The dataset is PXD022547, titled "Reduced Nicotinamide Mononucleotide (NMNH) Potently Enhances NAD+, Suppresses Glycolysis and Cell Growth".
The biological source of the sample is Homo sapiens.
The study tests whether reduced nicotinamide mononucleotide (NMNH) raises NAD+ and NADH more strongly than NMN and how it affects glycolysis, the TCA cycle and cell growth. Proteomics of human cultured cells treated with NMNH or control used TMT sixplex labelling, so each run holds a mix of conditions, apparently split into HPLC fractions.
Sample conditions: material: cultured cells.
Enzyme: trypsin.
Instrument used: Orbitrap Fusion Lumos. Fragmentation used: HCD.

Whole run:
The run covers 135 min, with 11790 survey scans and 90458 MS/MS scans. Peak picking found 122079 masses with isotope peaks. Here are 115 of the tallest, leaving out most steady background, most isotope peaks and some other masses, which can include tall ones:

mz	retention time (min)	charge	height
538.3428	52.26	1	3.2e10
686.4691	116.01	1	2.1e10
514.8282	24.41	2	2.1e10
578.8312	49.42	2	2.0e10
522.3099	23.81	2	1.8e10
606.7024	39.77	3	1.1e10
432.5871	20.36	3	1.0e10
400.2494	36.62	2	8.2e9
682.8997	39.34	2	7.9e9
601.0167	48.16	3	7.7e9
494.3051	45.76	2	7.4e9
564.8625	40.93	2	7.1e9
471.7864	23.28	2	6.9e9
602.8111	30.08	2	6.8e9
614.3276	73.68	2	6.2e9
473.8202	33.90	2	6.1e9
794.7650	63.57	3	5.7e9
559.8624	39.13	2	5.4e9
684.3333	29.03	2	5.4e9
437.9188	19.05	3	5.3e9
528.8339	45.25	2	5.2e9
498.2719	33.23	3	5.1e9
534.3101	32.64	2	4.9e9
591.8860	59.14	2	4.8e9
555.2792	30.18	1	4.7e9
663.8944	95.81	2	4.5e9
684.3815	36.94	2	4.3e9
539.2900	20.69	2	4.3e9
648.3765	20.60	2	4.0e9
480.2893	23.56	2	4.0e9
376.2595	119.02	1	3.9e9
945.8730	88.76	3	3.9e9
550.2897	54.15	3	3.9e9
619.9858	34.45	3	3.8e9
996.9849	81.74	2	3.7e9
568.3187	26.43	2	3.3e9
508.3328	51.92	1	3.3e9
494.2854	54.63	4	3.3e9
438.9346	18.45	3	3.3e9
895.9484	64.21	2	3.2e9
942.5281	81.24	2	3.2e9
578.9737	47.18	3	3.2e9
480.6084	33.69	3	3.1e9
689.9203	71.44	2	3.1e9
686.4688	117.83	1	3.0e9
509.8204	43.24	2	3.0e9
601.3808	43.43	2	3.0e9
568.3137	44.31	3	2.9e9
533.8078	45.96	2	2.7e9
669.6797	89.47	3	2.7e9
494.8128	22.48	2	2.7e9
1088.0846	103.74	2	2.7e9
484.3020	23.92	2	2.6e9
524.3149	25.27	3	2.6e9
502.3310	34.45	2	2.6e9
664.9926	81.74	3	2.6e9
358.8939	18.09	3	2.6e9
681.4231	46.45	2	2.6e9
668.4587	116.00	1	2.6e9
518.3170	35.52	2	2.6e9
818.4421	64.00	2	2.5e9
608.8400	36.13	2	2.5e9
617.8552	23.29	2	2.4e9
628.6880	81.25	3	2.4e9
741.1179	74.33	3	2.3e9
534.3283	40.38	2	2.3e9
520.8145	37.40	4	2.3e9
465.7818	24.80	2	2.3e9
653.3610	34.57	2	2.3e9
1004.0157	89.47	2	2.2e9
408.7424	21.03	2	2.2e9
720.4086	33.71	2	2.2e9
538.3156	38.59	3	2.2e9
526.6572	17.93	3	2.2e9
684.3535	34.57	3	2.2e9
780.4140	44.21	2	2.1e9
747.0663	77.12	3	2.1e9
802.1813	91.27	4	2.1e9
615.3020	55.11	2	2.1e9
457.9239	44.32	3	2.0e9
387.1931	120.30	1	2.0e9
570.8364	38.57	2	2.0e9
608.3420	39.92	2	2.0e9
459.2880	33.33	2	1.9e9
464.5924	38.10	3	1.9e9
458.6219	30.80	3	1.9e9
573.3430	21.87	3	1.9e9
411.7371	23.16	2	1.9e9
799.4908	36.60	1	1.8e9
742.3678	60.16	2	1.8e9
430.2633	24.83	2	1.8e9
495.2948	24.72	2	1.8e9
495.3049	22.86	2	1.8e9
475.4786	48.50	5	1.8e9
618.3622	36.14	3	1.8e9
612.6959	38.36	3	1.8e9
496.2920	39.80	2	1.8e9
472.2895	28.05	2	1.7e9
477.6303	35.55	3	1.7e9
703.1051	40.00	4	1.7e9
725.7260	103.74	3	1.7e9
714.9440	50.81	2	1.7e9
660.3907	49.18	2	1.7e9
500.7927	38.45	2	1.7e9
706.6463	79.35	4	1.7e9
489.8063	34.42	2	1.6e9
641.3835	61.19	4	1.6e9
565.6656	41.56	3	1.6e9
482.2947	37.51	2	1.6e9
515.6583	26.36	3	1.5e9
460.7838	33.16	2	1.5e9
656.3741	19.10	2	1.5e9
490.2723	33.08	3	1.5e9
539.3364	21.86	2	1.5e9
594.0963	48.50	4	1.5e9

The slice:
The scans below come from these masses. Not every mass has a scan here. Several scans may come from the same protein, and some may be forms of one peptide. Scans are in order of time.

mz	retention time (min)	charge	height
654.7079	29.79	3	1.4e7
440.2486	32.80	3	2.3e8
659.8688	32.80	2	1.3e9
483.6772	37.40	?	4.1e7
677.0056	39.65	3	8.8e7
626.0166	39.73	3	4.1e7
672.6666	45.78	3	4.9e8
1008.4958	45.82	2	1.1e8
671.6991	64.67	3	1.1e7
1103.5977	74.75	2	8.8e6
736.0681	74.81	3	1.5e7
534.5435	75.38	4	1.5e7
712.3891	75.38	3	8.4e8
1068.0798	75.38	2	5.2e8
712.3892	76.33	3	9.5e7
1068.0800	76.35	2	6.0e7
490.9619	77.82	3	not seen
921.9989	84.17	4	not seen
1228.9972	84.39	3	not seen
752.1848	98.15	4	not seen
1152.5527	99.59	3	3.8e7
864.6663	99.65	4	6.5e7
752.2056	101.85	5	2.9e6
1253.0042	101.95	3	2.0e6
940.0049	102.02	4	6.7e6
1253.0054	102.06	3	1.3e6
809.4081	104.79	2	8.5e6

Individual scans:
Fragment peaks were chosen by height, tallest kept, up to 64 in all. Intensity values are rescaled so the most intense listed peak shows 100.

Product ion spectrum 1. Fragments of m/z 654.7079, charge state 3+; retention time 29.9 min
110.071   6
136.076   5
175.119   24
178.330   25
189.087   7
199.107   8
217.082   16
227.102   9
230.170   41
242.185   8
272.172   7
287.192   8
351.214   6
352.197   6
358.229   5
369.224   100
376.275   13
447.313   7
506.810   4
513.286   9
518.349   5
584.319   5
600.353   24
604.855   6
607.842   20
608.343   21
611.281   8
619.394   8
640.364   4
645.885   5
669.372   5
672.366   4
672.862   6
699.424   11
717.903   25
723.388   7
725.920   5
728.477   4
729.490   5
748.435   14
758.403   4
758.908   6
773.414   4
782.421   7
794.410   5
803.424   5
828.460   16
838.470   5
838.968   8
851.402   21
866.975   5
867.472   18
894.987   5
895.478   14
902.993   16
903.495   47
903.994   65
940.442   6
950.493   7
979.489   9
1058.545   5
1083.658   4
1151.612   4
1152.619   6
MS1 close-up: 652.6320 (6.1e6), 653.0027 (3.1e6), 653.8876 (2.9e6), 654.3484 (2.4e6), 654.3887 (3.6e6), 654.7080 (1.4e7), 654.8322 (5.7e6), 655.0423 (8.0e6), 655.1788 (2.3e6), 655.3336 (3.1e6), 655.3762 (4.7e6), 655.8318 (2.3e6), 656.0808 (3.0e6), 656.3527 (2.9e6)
Fragment assignments:
230.170,intact tag
608.343,b8²⁺+i
607.842,b8²⁺
748.435,y5
376.275,y1
513.286,b3
838.968,y12²⁺+i
619.394,y4
287.192,b1
447.313,y2
950.493,y7
758.908,b11²⁺+i
672.862,b9²⁺+i
838.470,y12²⁺
518.349,y3
584.319,b4
672.366,b9²⁺
758.403,b11²⁺
506.810,b6²⁺
Sequence: [TMT6plex]-GPEAAK[TMT6plex]SDETAAK[TMT6plex]
ID confidence: very likely

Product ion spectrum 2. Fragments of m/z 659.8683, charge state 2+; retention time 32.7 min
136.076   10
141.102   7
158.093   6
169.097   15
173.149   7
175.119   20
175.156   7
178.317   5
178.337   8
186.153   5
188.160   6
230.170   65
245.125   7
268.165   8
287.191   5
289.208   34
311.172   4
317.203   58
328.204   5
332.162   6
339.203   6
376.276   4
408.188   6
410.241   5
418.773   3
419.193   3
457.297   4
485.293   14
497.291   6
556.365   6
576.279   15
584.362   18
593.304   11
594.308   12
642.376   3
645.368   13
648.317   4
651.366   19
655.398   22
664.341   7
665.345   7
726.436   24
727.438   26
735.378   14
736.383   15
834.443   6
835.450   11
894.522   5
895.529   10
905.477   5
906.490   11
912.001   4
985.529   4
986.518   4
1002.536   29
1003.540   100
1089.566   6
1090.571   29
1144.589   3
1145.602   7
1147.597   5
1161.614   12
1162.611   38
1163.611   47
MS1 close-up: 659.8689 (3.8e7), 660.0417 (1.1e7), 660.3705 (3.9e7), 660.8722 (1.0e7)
Fragment assignments:
230.170,intact tag
317.203,b1
289.208,a1
1002.536,y10
726.436,b6
655.398,b5
175.119,y1
584.362,b4
576.279,y5-NH3
485.293,b3
735.378,y7
593.304,y5
136.076,imm Y
268.165,internal PAV
664.341,y6
245.125,y2-NH3
556.365,a4
834.443,y8
339.203,internal PAVA
332.162,internal PAY
408.188,y3-NH3
158.093,y1-NH3
894.522,b8
905.477,y9
410.241,internal PAVAA
457.297,a3
311.172,internal AAPA
419.193,internal PAYS
Sequence: [TMT6plex]-SPAVAAPAYSR
ID confidence: near certain

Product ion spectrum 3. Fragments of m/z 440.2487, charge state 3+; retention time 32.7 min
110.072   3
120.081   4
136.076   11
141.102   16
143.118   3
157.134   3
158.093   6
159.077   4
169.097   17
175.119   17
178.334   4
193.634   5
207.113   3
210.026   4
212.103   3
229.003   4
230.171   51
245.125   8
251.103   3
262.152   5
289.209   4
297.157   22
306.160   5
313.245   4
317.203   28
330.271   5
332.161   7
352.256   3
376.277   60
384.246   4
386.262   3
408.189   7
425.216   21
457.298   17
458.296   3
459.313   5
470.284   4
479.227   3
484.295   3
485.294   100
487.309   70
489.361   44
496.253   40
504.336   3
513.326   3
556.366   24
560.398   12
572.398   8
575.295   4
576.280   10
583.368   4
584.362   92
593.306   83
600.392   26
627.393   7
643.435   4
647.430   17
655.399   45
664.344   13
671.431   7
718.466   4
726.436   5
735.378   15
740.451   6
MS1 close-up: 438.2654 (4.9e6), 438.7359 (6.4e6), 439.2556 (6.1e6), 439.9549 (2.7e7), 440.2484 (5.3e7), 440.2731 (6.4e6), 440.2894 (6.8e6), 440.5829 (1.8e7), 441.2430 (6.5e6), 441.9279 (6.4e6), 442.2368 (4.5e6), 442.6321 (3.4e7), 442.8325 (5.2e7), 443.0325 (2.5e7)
Same neutral mass as scan 2, at another charge and at about the same time. The peaks in common include scan 2's b3, b4, b5, b6, y1, y5, y6 and y7.
Fragment assignments:
485.294,b3
584.362,b4
593.306,y5
230.171,intact tag
655.399,b5
496.253,y4
317.203,b1
556.366,a4
297.157,y5²⁺
425.216,y3
457.298,a3
175.119,y1
169.097,internal PA
141.102,internal PA-CO
735.378,y7
664.344,y6
136.076,imm Y
576.280,y5-NH3
245.125,y2-NH3
408.189,y3-NH3
332.161,internal PAY
158.093,y1-NH3
726.436,b6
262.152,y2
575.295,y5-H2O
289.209,a1
386.262,a2
251.103,internal YS
479.227,y4-NH3
Sequence: [TMT6plex]-SPAVAAPAYSR
ID confidence: near certain

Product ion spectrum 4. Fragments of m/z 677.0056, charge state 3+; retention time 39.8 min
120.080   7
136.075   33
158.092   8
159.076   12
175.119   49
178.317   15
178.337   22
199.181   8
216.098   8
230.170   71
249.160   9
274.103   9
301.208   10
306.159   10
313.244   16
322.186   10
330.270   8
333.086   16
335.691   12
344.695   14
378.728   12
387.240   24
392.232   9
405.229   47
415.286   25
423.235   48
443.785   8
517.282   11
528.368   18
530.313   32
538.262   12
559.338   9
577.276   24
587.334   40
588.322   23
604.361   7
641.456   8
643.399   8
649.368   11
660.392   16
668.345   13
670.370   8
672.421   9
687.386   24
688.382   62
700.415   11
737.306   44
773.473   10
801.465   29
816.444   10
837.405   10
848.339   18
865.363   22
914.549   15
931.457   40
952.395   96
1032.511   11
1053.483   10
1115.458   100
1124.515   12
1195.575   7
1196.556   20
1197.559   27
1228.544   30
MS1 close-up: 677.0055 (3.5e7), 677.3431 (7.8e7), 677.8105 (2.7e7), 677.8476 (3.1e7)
Fragment assignments:
1115.458,y9
952.395,y8
230.170,intact tag
688.382,b5
175.119,y1
405.229,y3
737.306,y6
587.334,internal GDGK[TMT6plex]
136.075,imm Y
530.313,internal DGK[TMT6plex]
1228.544,y10
801.465,b6
415.286,internal GK[TMT6plex]
577.276,y5
865.363,y7
528.368,internal GK[TMT6plex]I
848.339,y7-NH3
333.086,internal C[Carbamidomethyl]GD
660.392,a5
914.549,b7
344.695,b5²⁺
335.691,b5-H2O²⁺
159.076,b2
306.159,y2
773.473,a6
392.232,b6-H2O²⁺
274.103,b3
670.370,b5-H2O
643.399,internal DGK[TMT6plex]I
158.092,y1-NH3
641.456,internal GK[TMT6plex]IL
216.098,internal SQ
Sequence: TGDGK[TMT6plex]ILYSQC[Carbamidomethyl]GDVMR
ID confidence: near certain

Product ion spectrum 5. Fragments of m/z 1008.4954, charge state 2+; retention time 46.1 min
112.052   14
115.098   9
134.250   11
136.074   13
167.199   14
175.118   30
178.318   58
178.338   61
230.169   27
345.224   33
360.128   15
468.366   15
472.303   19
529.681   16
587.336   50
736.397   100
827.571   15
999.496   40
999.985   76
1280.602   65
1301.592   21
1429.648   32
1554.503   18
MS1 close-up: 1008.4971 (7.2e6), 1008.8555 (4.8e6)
Fragment assignments:
736.397,y6
999.985,p-NH3²⁺
1280.602,b9
587.336,b3
999.496,p-H2O²⁺
345.224,y3
1429.648,y12
175.118,y1
230.169,intact tag
1301.592,y11
472.303,b2
136.074,imm Y
Sequence: NK[TMT6plex]DQGTYEDYVEGLR
ID confidence: very likely

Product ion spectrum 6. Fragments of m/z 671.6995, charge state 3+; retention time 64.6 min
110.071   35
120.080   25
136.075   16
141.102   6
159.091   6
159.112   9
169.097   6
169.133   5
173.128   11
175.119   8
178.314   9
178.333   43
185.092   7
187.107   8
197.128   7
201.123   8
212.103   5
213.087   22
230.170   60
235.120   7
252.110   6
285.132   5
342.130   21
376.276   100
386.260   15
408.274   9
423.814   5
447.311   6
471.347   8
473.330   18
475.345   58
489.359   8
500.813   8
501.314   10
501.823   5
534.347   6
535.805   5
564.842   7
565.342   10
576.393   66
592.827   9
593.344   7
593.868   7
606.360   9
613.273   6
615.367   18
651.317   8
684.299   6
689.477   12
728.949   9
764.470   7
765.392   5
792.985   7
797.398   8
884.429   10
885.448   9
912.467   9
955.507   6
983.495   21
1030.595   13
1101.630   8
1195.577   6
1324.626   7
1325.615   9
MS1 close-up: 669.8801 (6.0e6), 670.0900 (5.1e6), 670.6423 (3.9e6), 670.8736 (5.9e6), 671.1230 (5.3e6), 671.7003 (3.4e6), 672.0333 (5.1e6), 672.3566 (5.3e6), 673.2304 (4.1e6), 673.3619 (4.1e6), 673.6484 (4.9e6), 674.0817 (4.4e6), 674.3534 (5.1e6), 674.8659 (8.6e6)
Fragment assignments:
376.276,y1
576.393,y3
230.170,intact tag
475.345,y2
110.071,imm H
120.080,imm F
213.087,internal PD
983.495,b9
342.130,internal PDE
1030.595,y7
689.477,y4
173.128,internal SL-CO
912.467,b8
159.112,a2
187.107,b2
1101.630,y8
201.123,internal SL
185.092,internal PD-CO
1324.626,b12
1195.577,b11
169.097,b2-H2O
252.110,internal NH
955.507,a9
765.392,b7
Sequence: VSLDVNHFAPDELTVK[TMT6plex]
ID confidence: near certain

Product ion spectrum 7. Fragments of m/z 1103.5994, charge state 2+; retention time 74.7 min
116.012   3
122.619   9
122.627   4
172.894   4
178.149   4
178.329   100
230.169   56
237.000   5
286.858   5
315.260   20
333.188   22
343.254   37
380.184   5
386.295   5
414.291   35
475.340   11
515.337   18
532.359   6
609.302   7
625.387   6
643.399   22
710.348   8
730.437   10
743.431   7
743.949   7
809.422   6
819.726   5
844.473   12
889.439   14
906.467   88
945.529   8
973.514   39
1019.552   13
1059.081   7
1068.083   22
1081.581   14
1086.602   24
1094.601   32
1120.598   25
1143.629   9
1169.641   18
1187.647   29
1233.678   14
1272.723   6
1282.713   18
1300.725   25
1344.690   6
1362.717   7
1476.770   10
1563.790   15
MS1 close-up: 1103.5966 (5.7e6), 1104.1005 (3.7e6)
Fragment assignments:
906.467,y8
230.169,intact tag
973.514,b7
343.254,b1
414.291,b2
1094.601,p-H2O²⁺
1187.647,b9
1120.598,y10
1300.725,b10
1086.602,b8
643.399,b4
333.188,y3
315.260,a1
515.337,b3
1282.713,b10-H2O
1169.641,b9-H2O
1563.790,y14
889.439,y8-NH3
1233.678,y11
1019.552,y9
844.473,b6
1476.770,y13
730.437,b5
710.348,y6
609.302,y5
1059.081,b17²⁺
1362.717,y12
625.387,b4-H2O
809.422,y7
386.295,a2
Sequence: [TMT6plex]-LATQSNEITIPVTFESRA
ID confidence: near certain

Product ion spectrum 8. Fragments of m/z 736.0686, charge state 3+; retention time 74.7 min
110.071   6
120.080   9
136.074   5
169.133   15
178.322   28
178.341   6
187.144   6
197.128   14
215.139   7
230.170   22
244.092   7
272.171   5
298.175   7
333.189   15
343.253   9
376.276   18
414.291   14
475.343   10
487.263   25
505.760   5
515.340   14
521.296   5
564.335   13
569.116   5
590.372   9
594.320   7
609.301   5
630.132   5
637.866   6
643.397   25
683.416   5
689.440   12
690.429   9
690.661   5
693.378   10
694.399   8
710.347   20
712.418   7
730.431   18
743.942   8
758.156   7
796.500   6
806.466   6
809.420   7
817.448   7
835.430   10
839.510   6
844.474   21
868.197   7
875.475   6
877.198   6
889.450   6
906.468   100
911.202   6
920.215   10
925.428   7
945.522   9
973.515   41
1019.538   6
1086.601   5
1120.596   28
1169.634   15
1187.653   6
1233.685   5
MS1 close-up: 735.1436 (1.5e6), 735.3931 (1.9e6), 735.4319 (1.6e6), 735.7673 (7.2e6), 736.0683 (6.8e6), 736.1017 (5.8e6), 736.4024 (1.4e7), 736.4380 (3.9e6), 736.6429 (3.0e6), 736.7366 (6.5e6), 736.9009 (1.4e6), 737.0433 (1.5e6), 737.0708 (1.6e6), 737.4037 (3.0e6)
The same neutral mass as scan 7, at another charge and at about the same time. Shared peaks include scan 7's b9, y3, y5, y6, y7, y8, y10 and y11.
Fragment assignments:
906.468,y8
973.515,b7
1120.596,y10
643.397,b4
230.170,intact tag
844.474,b6
710.347,y6
730.431,b5
1169.634,b9-H2O
169.133,internal PV-CO
333.189,y3
414.291,b2
197.128,internal PV
515.340,b3
945.522,a7
120.080,imm F
343.253,b1
298.175,internal PVT
809.420,y7
712.418,b5-H2O
215.139,internal IT
244.092,internal NE
187.144,internal IT-CO
1187.653,b9
889.450,y8-NH3
1086.601,b8
1233.685,y11
609.301,y5
Sequence: [TMT6plex]-LATQSNEITIPVTFESRA
ID confidence: near certain

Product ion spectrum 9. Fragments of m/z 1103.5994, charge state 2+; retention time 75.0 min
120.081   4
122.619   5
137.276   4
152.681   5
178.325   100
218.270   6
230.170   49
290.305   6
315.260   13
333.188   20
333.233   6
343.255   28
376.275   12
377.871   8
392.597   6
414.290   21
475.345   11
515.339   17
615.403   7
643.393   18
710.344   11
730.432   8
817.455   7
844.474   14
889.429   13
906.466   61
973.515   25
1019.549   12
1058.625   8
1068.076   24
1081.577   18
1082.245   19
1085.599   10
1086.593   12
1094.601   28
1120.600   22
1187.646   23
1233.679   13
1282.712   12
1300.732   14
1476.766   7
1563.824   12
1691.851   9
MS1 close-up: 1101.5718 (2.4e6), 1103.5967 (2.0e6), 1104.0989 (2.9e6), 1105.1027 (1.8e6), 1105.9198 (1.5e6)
The same precursor as scan 7 and at about the same time. Shared peaks include scan 7's y3, y6, y8, y9, y10, y11, y13 and y14.
Fragment assignments:
906.466,y8
230.170,intact tag
1094.601,p-H2O²⁺
343.255,b1
973.515,b7
1187.646,b9
1120.600,y10
414.290,b2
333.188,y3
643.393,b4
515.339,b3
844.474,b6
1300.732,b10
315.260,a1
1233.679,y11
889.429,y8-NH3
1563.824,y14
1019.549,y9
1086.593,b8
1282.712,b10-H2O
710.344,y6
1691.851,y15
730.432,b5
1476.766,y13
615.403,a4
120.081,imm F
Sequence: [TMT6plex]-LATQSNEITIPVTFESRA
ID confidence: near certain

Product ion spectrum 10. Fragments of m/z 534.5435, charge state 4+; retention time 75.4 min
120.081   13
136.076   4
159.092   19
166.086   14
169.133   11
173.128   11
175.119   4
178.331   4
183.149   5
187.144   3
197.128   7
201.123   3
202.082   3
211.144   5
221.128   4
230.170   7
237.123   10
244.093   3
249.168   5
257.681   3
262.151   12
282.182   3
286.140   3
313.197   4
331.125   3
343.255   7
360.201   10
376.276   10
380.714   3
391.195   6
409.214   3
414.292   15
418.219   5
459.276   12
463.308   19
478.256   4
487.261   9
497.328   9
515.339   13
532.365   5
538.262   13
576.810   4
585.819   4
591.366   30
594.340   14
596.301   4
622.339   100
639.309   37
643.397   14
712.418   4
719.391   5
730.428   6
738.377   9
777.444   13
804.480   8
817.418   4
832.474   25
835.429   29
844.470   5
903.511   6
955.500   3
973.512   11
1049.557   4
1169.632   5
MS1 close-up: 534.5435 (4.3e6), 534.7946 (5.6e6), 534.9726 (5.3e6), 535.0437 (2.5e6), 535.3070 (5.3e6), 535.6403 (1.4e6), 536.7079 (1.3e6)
Relative to scan 8, the neutral mass is about 71.04 Da lighter. Shared peaks include that scan's b1, b2, b3, b4, b5, b6 and b7. Shifted by that mass: scan 8's y3 to 262.151 (y2 here), y5 to 538.262 (y4 here), y6 to 639.309 (y5 here), y7 to 738.377 (y6 here), y8 to 835.429 (y7 here).
Fragment assignments:
639.309,y5
835.429,y7
414.292,b2
643.397,b4
538.262,y4
120.081,imm F
515.339,b3
262.151,y2
973.512,b7
497.328,b3-H2O
738.377,y6
343.255,b1
230.170,intact tag
730.428,b5
391.195,y3
844.470,b6
1169.632,b9-H2O
418.219,y7²⁺
175.119,y1
1049.557,y9
712.418,b5-H2O
817.418,y7-H2O
409.214,y7-H2O²⁺
955.500,b7-H2O
331.125,internal SNE
Sequence: [TMT6plex]-LATQSNEITIPVTFESR
ID confidence: near certain

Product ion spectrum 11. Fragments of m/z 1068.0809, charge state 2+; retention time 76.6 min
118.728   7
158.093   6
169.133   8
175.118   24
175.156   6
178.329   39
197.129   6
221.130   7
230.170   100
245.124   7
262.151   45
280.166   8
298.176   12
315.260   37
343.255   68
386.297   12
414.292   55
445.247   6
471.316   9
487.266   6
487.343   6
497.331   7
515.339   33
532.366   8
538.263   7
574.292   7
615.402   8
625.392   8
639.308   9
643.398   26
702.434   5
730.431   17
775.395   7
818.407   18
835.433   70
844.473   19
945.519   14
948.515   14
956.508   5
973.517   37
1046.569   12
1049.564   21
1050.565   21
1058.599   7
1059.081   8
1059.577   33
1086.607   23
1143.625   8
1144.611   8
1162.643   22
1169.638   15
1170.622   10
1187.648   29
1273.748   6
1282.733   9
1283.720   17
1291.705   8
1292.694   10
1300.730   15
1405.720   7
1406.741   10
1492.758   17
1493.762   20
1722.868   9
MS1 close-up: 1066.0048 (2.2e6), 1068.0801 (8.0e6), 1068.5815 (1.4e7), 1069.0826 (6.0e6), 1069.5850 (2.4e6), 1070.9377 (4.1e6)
Same neutral mass as scan 10, at another charge. Shared peaks include scan 10's b6, b7, y1, y2, y4, y5, y7 and y9.
Fragment assignments:
230.170,intact tag
835.433,y7
343.255,b1
414.292,b2
262.151,y2
973.517,b7
315.260,a1
1059.577,p-NH3²⁺
515.339,b3
1187.648,b9
643.398,b4
175.118,y1
1086.607,b8
1162.643,y10
1050.565,y9+i
1049.564,y9
1493.762,y13+i
844.473,b6
818.407,y7-NH3
1492.758,y13
730.431,b5
1169.638,b9-H2O
1300.730,b10
948.515,y8
945.519,a7
298.176,internal PVT
386.297,a2
1170.622,b9-NH3
639.308,y5
280.166,internal PVT-H2O
615.402,a4
625.392,b4-H2O
1059.081,p-H2O²⁺
169.133,internal PV-CO
497.331,b3-H2O
245.124,y2-NH3
1058.599,a8
538.263,y4
158.093,y1-NH3
445.247,internal PVTF
487.343,a3
197.129,internal PV
702.434,a5
Sequence: [TMT6plex]-LATQSNEITIPVTFESR
ID confidence: near certain

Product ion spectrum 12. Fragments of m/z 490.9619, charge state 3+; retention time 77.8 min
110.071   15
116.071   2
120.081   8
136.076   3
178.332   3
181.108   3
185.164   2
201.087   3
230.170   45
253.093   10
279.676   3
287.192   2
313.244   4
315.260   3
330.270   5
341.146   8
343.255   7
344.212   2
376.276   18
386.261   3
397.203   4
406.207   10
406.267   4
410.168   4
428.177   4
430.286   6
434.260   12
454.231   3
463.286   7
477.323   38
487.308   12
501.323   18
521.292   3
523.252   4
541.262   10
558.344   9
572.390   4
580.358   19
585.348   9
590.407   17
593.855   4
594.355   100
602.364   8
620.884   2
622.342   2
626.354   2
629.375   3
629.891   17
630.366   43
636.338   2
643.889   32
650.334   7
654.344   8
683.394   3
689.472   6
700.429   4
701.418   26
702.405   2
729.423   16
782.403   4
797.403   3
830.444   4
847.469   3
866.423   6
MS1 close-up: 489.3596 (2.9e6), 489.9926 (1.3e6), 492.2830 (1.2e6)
Fragment assignments:
230.170,intact tag
477.323,y2
376.276,y1
590.407,y3
541.262,b6
341.146,internal PGAD
654.344,b7
689.472,y4
782.403,b8
428.177,b5
410.168,b5-H2O
523.252,b6-H2O
454.231,internal PGADL
287.192,y3-NH3²⁺
636.338,b7-H2O
626.354,a7
Sequence: SPGADLLQVLTK[TMT6plex]
ID confidence: near certain

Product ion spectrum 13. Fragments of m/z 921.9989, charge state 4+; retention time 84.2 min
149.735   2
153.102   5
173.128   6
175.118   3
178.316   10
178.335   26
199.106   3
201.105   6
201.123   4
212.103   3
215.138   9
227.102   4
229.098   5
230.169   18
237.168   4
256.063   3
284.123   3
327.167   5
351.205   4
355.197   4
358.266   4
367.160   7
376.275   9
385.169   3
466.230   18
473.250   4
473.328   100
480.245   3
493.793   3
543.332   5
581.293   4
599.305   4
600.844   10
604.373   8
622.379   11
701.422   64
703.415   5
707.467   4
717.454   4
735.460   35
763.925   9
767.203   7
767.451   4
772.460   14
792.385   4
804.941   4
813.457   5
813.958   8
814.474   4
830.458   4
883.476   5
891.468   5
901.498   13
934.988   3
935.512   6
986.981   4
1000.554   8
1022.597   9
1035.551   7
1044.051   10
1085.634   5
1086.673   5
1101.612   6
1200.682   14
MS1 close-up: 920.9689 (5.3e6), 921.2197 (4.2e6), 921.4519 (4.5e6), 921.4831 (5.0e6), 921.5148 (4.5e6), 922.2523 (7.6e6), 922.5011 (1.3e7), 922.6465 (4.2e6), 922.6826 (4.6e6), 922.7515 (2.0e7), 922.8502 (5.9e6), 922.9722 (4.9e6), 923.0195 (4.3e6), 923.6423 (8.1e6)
Fragment assignments:
473.328,y2
701.422,y4
735.460,b4
230.169,intact tag
466.230,internal PPGVD
772.460,y5
1200.682,b9
901.498,y6
622.379,b3
600.844,b9²⁺
1044.051,b18²⁺
763.925,b12²⁺
376.275,y1
215.138,internal TL
604.373,y3
813.958,b13²⁺+i
1035.551,b18-NH3²⁺
1101.612,y8
173.128,internal SL-CO
327.167,internal PTQ
543.332,b8²⁺
813.457,b13²⁺
351.205,internal PPGV
227.102,internal PE
237.168,y2²⁺
201.123,internal SL
707.467,a4
358.266,b1
717.454,b4-H2O
804.941,b13-NH3²⁺
599.305,internal PEGTLT
385.169,internal PEGT
284.123,internal PEG
493.793,b7²⁺
934.988,b16-H2O²⁺
199.106,internal PT
Sequence: [TMT6plex]-KYTLPPGVDPTQVSSSLSPEGTLTVEAPMPK[TMT6plex]
ID confidence: likely
Other candidates: K[TMT6plex]YTLPPGVDPTQVSSSLSPEGTLTVEAPMPK[TMT6plex], long shot
Same sequence; the site is what is uncertain.

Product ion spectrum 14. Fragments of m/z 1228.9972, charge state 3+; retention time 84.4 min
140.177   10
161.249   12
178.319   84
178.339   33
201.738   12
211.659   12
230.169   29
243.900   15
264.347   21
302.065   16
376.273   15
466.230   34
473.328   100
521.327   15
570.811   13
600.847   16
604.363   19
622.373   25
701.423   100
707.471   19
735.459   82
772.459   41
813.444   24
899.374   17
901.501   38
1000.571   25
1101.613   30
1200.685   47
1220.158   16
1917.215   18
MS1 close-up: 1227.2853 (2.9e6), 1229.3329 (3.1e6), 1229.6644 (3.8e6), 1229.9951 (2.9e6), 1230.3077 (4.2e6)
Fragment assignments:
473.328,y2
701.423,y4
735.459,b4
1200.685,b9
772.459,y5
901.501,y6
466.230,internal PPGVD
1101.613,y8
230.169,intact tag
622.373,b3
1000.571,y7
813.444,b13²⁺
604.363,y3
600.847,b9²⁺
521.327,b2
376.273,y1
Sequence: K[TMT6plex]YTLPPGVDPTQVSSSLSPEGTLTVEAPMPK[TMT6plex]
ID confidence: likely
Other candidates: [TMT6plex]-KYTLPPGVDPTQVSSSLSPEGTLTVEAPMPK[TMT6plex], long shot
Same sequence; the site is what is uncertain.

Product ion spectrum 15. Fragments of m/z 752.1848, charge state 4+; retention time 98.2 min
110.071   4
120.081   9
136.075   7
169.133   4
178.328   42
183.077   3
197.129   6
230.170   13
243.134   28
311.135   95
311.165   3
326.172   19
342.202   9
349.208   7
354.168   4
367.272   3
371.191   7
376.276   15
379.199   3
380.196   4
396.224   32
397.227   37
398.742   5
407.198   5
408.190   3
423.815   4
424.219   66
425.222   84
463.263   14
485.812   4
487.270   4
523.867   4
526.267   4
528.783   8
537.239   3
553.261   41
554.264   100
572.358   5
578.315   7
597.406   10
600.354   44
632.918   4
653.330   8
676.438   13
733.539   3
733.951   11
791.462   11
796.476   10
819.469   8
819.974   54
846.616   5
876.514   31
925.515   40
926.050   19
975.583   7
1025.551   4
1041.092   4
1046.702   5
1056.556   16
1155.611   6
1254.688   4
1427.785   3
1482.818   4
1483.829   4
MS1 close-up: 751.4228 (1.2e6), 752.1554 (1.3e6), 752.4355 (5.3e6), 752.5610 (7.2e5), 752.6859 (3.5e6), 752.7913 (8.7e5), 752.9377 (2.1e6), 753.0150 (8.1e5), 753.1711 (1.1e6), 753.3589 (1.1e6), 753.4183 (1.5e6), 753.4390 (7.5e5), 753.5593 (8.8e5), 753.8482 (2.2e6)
Fragment assignments:
819.974,y11²⁺
600.354,b4
925.515,b7
876.514,y12²⁺
926.050,y13²⁺
326.172,internal PVE
1056.556,b8
376.276,y1
230.170,intact tag
676.438,y8²⁺
733.951,y9²⁺
791.462,y10²⁺
796.476,b6
597.406,y6²⁺
120.081,imm F
975.583,y14²⁺
1155.611,b9
846.616,y3
572.358,a4
523.867,y5²⁺
1041.092,y15²⁺
487.270,b3
423.815,y3²⁺
1254.688,b10
632.918,y7²⁺
367.272,y2²⁺
733.539,y2
Sequence: [TMT6plex]-AEGIPVEMVVIGDDSAFTVLK[TMT6plex]K[TMT6plex]
ID confidence: near certain

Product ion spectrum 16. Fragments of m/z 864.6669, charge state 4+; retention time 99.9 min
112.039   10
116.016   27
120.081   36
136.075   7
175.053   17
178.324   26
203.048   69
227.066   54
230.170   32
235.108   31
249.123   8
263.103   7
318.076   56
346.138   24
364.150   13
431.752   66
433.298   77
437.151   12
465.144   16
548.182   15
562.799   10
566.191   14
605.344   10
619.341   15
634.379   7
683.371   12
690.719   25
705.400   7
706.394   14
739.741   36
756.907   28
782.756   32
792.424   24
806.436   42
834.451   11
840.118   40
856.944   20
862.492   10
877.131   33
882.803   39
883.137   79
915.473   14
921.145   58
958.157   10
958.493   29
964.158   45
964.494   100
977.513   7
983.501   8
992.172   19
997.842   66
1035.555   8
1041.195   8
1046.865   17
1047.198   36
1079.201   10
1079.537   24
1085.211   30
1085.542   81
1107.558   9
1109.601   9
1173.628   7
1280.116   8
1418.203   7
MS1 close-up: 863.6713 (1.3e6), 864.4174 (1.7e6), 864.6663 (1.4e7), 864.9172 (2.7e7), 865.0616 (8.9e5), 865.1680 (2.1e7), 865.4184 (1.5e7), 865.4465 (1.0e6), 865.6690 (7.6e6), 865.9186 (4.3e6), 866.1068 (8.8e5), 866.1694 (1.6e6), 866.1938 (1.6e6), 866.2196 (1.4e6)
Fragment assignments:
964.494,y21³⁺+i
1085.542,y24³⁺+i
883.137,y19³⁺+i
433.298,y2
203.048,b1
431.752,y6²⁺
997.842,y22³⁺
921.145,y20³⁺
318.076,b2
964.158,y21³⁺
806.436,y17³⁺
840.118,y18³⁺
882.803,y19³⁺
1047.198,y23³⁺+i
120.081,imm F
739.741,y15³⁺
230.170,intact tag
782.756,y16³⁺
235.108,internal DF-CO
1085.211,y24³⁺
756.907,y11²⁺
690.719,y14³⁺
346.138,internal DFT-H2O
792.424,y12²⁺
856.944,y13²⁺
175.053,a1
1046.865,y23³⁺
465.144,b3
619.341,y9²⁺
548.182,b4-H2O
566.191,b4
706.394,y5
364.150,internal DFT
683.371,y10²⁺
437.151,a3
605.344,y4
562.799,y8²⁺
862.492,y6
1107.558,y8-NH3
249.123,internal FT
977.513,y7
1173.628,y16²⁺
263.103,internal DF
634.379,internal EFK[TMT6plex]
Sequence: [Acetyl]-C[Carbamidomethyl]DFTEDQTAEFK[TMT6plex]EAFQLFDRTGDGK[TMT6plex]
ID confidence: near certain

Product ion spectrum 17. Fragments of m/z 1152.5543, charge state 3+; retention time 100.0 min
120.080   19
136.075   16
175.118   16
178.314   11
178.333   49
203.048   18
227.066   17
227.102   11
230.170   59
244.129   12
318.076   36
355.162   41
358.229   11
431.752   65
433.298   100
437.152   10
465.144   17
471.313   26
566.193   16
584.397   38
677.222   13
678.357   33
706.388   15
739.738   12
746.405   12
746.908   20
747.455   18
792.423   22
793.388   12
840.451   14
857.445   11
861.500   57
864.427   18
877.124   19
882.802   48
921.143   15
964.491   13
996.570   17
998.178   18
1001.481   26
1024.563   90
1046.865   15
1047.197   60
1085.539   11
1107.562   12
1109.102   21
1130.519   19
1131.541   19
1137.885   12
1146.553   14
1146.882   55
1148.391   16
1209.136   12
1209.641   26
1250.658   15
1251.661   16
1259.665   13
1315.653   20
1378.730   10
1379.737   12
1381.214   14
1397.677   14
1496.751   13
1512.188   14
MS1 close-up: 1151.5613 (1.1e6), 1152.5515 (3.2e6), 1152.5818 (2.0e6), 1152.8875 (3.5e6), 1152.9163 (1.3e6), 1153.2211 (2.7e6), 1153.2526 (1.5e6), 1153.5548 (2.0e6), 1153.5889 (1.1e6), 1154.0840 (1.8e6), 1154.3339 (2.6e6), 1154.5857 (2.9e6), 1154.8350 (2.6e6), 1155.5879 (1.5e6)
The same neutral mass as scan 16, at another charge and at about the same time. The peaks in common include scan 16's b2, b3, b4, y2, y5, y6²⁺, y12²⁺ and y23³⁺.
Fragment assignments:
433.298,y2
431.752,y6²⁺
230.170,intact tag
1146.882,p-NH3³⁺
318.076,b2
1209.641,y17²⁺+i
792.423,y12²⁺
1109.102,y15²⁺
120.080,imm F
203.048,b1
465.144,b3
566.193,b4
706.388,y5
1250.658,y18-H2O²⁺
1046.865,y23³⁺
1512.188,b23²⁺
1381.214,y20²⁺
1146.553,p-H2O³⁺
1259.665,y18²⁺
677.222,b5-H2O
1107.562,y8-NH3
1209.136,y17²⁺
437.152,a3
Sequence: [Acetyl]-C[Carbamidomethyl]DFTEDQTAEFK[TMT6plex]EAFQLFDRTGDGK[TMT6plex]
ID confidence: near certain

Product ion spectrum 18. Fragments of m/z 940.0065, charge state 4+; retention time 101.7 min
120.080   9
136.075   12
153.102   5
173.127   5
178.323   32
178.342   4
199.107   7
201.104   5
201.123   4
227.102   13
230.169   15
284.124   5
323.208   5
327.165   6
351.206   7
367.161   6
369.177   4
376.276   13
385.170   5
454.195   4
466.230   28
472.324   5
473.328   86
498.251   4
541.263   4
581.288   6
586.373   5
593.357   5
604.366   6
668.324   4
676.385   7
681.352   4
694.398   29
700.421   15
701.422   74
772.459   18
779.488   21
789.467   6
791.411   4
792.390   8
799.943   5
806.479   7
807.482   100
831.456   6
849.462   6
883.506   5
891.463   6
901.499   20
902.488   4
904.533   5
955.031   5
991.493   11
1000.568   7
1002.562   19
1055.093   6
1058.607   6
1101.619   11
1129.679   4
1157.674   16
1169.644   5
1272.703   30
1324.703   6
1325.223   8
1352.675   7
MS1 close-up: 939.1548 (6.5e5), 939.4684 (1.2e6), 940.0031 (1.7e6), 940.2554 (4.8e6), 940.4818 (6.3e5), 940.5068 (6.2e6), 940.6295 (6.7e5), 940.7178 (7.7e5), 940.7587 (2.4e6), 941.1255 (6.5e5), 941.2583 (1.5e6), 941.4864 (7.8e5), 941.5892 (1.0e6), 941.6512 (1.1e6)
Fragment assignments:
807.482,b4
473.328,y2
701.422,y4
1272.703,b9
694.398,b3
466.230,internal PPGVD
779.488,a4
901.499,y6
772.459,y5
1157.674,b8
230.169,intact tag
376.276,y1
227.102,internal PE
136.075,imm Y
1101.619,y8
676.385,b3-H2O
1000.568,y7
199.107,internal PT
849.462,b13²⁺
1058.607,b7
327.165,internal PTQ
604.366,y3
789.467,b4-H2O
284.124,internal PEG
173.127,internal SL-CO
385.170,internal PEGT
904.533,b5
593.357,b2
799.943,b12²⁺
369.177,internal PGVD
201.123,internal SL
1129.679,a8
Sequence: [TMT6plex]-K[Lactyl]YTLPPGVDPTQVSSSLSPEGTLTVEAPMPK[TMT6plex]
ID confidence: likely

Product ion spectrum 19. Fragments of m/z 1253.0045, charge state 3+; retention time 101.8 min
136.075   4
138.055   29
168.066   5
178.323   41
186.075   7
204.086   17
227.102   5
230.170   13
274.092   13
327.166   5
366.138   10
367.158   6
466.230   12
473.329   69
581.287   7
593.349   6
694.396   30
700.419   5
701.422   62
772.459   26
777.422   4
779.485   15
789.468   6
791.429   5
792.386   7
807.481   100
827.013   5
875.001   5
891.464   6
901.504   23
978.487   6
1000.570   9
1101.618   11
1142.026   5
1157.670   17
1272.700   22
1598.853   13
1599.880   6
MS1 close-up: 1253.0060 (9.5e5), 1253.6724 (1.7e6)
Fragment assignments:
807.481,b4
473.329,y2
701.422,y4
694.396,b3
772.459,y5
901.504,y6
1272.700,b9
1157.670,b8
779.485,a4
230.170,intact tag
1598.853,b12
466.230,internal PPGVD
1101.618,y8
1000.570,y7
593.349,b2
789.468,b4-H2O
227.102,internal PE
327.166,internal PTQ
791.429,b12-NH3²⁺
136.075,imm Y
Sequence: [TMT6plex]-K[Lactyl]YTLPPGVDPTQVSSSLSPEGTLTVEAPMPK[TMT6plex]
ID confidence: toss-up

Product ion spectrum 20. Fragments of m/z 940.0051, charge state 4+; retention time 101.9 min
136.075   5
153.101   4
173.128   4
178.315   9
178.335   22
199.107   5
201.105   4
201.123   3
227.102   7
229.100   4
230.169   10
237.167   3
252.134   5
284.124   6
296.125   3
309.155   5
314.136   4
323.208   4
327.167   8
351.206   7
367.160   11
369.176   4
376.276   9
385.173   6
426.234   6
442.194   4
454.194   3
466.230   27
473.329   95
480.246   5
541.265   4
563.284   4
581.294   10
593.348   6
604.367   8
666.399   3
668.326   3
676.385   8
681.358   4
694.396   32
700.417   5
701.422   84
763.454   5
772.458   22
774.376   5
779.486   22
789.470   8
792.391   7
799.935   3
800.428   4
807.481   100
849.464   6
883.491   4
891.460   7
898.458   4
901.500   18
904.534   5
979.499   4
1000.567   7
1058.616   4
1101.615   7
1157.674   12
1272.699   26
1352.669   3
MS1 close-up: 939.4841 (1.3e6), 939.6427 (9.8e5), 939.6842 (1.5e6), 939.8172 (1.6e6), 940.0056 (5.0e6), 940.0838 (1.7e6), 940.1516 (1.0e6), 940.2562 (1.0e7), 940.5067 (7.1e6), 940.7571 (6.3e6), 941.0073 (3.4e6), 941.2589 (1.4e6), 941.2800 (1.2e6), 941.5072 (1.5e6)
Fragment assignments:
807.481,b4
473.329,y2
701.422,y4
694.396,b3
466.230,internal PPGVD
1272.699,b9
779.486,a4
772.458,y5
901.500,y6
1157.674,b8
230.169,intact tag
376.276,y1
604.367,y3
327.167,internal PTQ
676.385,b3-H2O
789.470,b4-H2O
227.102,internal PE
1000.567,y7
1101.615,y8
593.348,b2
385.173,internal PEGT
284.124,internal PEG
426.234,internal PTQV
849.464,b13²⁺
309.155,internal PTQ-H2O
904.534,b5
199.107,internal PT
252.134,internal PPG
136.075,imm Y
201.105,internal PM-CO
314.136,internal DPT
442.194,internal DPTQ
1058.616,b7
883.491,y6-H2O
369.176,internal PGVD
563.284,internal PPGVDP
229.100,internal PM
173.128,internal SL-CO
296.125,internal DPT-H2O
237.167,y2²⁺
201.123,internal SL
666.399,a3
799.935,b12²⁺
Sequence: [TMT6plex]-K[Lactyl]YTLPPGVDPTQVSSSLSPEGTLTVEAPMPK[TMT6plex]
ID confidence: likely

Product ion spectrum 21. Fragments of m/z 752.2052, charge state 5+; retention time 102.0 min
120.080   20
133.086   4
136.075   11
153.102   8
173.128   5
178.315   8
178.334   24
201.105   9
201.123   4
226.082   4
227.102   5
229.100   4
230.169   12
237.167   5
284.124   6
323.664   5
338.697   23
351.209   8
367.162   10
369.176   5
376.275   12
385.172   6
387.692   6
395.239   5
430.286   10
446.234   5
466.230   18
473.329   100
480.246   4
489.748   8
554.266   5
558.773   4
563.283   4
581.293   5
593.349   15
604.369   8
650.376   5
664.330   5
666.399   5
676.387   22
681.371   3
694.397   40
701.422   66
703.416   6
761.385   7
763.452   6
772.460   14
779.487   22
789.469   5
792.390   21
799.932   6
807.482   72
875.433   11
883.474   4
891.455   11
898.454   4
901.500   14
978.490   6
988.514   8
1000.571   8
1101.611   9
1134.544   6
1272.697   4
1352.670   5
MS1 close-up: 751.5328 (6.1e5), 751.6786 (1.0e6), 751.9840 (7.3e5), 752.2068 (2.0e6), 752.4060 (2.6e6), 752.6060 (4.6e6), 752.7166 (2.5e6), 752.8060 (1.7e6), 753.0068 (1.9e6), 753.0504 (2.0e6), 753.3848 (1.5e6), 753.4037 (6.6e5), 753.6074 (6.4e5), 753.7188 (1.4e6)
Fragment assignments:
473.329,y2
807.482,b4
701.422,y4
694.397,b3
338.697,b3-H2O²⁺
779.487,a4
676.387,b3-H2O
466.230,internal PPGVD
593.349,b2
772.460,y5
901.500,y6
230.169,intact tag
376.275,y1
136.075,imm Y
430.286,b1
201.105,internal PM-CO
1101.611,y8
604.369,y3
1000.571,y7
351.209,y4²⁺
385.172,internal PEGT
284.124,internal PEG
799.932,b12²⁺
237.167,y2²⁺
666.399,a3
395.239,b4-H2O²⁺
789.469,b4-H2O
227.102,internal PE
369.176,internal PGVD
173.128,internal SL-CO
229.100,internal PM
201.123,internal SL
1272.697,b9
563.283,internal PPGVDP
Sequence: [TMT6plex]-K[Lactyl]YTLPPGVDPTQVSSSLSPEGTLTVEAPMPK[TMT6plex]
ID confidence: toss-up

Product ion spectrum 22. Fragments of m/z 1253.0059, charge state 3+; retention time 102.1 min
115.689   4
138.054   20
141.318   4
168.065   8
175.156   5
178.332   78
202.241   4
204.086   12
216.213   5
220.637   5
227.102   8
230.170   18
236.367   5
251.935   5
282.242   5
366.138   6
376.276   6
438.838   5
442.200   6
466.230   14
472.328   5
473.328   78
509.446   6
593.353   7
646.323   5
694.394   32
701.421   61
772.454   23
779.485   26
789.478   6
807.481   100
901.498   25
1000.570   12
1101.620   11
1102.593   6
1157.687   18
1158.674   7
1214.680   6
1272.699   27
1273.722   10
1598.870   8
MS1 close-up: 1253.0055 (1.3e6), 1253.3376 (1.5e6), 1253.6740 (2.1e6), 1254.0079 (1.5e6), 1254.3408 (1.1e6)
Fragment assignments:
807.481,b4
473.328,y2
701.421,y4
694.394,b3
1272.699,b9
779.485,a4
901.498,y6
772.454,y5
230.170,intact tag
1157.687,b8
466.230,internal PPGVD
1000.570,y7
1101.620,y8
227.102,internal PE
1598.870,b12
593.353,b2
376.276,y1
1214.680,y9
789.478,b4-H2O
Sequence: [TMT6plex]-K[Lactyl]YTLPPGVDPTQVSSSLSPEGTLTVEAPMPK[TMT6plex]
ID confidence: toss-up

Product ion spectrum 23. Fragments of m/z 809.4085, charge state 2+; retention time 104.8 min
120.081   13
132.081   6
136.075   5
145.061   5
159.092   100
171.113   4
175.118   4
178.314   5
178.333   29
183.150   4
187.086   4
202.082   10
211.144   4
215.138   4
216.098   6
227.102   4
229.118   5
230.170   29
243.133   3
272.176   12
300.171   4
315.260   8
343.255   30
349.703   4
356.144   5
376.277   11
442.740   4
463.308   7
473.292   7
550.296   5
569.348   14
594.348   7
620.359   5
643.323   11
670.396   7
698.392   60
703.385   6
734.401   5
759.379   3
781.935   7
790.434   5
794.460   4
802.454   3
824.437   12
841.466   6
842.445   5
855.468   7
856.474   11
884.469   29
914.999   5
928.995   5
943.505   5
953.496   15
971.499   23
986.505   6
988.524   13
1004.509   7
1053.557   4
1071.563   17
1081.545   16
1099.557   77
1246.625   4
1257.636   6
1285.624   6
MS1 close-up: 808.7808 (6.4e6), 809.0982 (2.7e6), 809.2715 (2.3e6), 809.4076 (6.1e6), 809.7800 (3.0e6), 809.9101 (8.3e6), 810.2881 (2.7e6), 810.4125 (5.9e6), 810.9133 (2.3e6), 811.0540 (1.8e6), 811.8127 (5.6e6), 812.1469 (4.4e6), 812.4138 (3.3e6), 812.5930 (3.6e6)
Fragment assignments:
159.092,imm W
1099.557,b7
698.392,b4
343.255,b1
230.170,intact tag
884.469,b5
971.499,b6
1071.563,a7
1081.545,b7-H2O
953.496,b6-H2O
569.348,b3
272.176,internal WL-CO
856.474,a5
202.082,y3-H2O
315.260,a1
670.396,a4
1285.624,b8
1257.636,a8
216.098,internal SQ
145.061,y2-H2O
356.144,internal PEE
943.505,a6
227.102,internal PE
300.171,internal WL
171.113,internal LG
Sequence: [TMT6plex]-LPEEWSQWLGGS
ID confidence: near certain

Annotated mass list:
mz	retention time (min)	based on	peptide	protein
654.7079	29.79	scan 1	[TMT6plex]-GPEAAK[TMT6plex]SDETAAK[TMT6plex]	HSPB1
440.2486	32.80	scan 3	[TMT6plex]-SPAVAAPAYSR	HSPB1
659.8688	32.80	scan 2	[TMT6plex]-SPAVAAPAYSR	HSPB1
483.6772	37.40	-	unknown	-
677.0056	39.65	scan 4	TGDGK[TMT6plex]ILYSQC[Carbamidomethyl]GDVMR	MYL6
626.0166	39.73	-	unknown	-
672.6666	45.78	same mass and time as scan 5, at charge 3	NK[TMT6plex]DQGTYEDYVEGLR	MYL6
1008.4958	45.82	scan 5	NK[TMT6plex]DQGTYEDYVEGLR	MYL6
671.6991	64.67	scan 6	VSLDVNHFAPDELTVK[TMT6plex]	HSPB1
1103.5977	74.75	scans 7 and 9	[TMT6plex]-LATQSNEITIPVTFESRA	HSPB1
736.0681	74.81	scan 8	[TMT6plex]-LATQSNEITIPVTFESRA	HSPB1
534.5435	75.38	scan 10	[TMT6plex]-LATQSNEITIPVTFESR	HSPB1
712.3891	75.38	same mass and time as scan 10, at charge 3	[TMT6plex]-LATQSNEITIPVTFESR	HSPB1
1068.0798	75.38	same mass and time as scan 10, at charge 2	[TMT6plex]-LATQSNEITIPVTFESR	HSPB1
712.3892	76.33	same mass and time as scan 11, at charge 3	[TMT6plex]-LATQSNEITIPVTFESR	HSPB1
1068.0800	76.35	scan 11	[TMT6plex]-LATQSNEITIPVTFESR	HSPB1
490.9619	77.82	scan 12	SPGADLLQVLTK[TMT6plex]	TKFC
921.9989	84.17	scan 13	[TMT6plex]-KYTLPPGVDPTQVSSSLSPEGTLTVEAPMPK[TMT6plex] (site uncertain)	HSPB1
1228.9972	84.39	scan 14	K[TMT6plex]YTLPPGVDPTQVSSSLSPEGTLTVEAPMPK[TMT6plex] (site uncertain)	HSPB1
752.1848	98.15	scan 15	[TMT6plex]-AEGIPVEMVVIGDDSAFTVLK[TMT6plex]K[TMT6plex]	TKFC
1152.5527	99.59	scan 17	[Acetyl]-C[Carbamidomethyl]DFTEDQTAEFK[TMT6plex]EAFQLFDRTGDGK[TMT6plex]	MYL6
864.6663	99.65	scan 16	[Acetyl]-C[Carbamidomethyl]DFTEDQTAEFK[TMT6plex]EAFQLFDRTGDGK[TMT6plex]	MYL6
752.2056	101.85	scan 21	[TMT6plex]-K[Lactyl]YTLPPGVDPTQVSSSLSPEGTLTVEAPMPK[TMT6plex] (only a guess)	HSPB1, if the peptide is right
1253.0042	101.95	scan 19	[TMT6plex]-K[Lactyl]YTLPPGVDPTQVSSSLSPEGTLTVEAPMPK[TMT6plex] (only a guess)	HSPB1, if the peptide is right
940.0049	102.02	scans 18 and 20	[TMT6plex]-K[Lactyl]YTLPPGVDPTQVSSSLSPEGTLTVEAPMPK[TMT6plex] (uncertain)	HSPB1, if the peptide is right
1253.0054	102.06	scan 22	[TMT6plex]-K[Lactyl]YTLPPGVDPTQVSSSLSPEGTLTVEAPMPK[TMT6plex] (only a guess)	HSPB1, if the peptide is right
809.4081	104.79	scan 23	[TMT6plex]-LPEEWSQWLGGS	HSPB1

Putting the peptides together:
- Scans 1, 2, 3, 6, 7, 8, 9, 10, 11, 13, 14 and 23: 7 peptides of Heat shock protein beta-1 (HSPB1, P04792). These scans cover residues 38-49, 65-75, 97-112, 141-189 and 193-205 of its 205 residues. Scans 18, 19, 20, 21 and 22 may belong here too.
- Scans 4, 5, 16 and 17: 3 peptides of Myosin light polypeptide 6 (MYL6, P60660). These scans cover residues 2-37 and 80-94 of its 151 residues.
- Scans 12 and 15: 2 peptides of Triokinase/FMN cyclase (TKFC, Q3LXA3). These scans cover residues 127-148 and 511-522 of its 575 residues.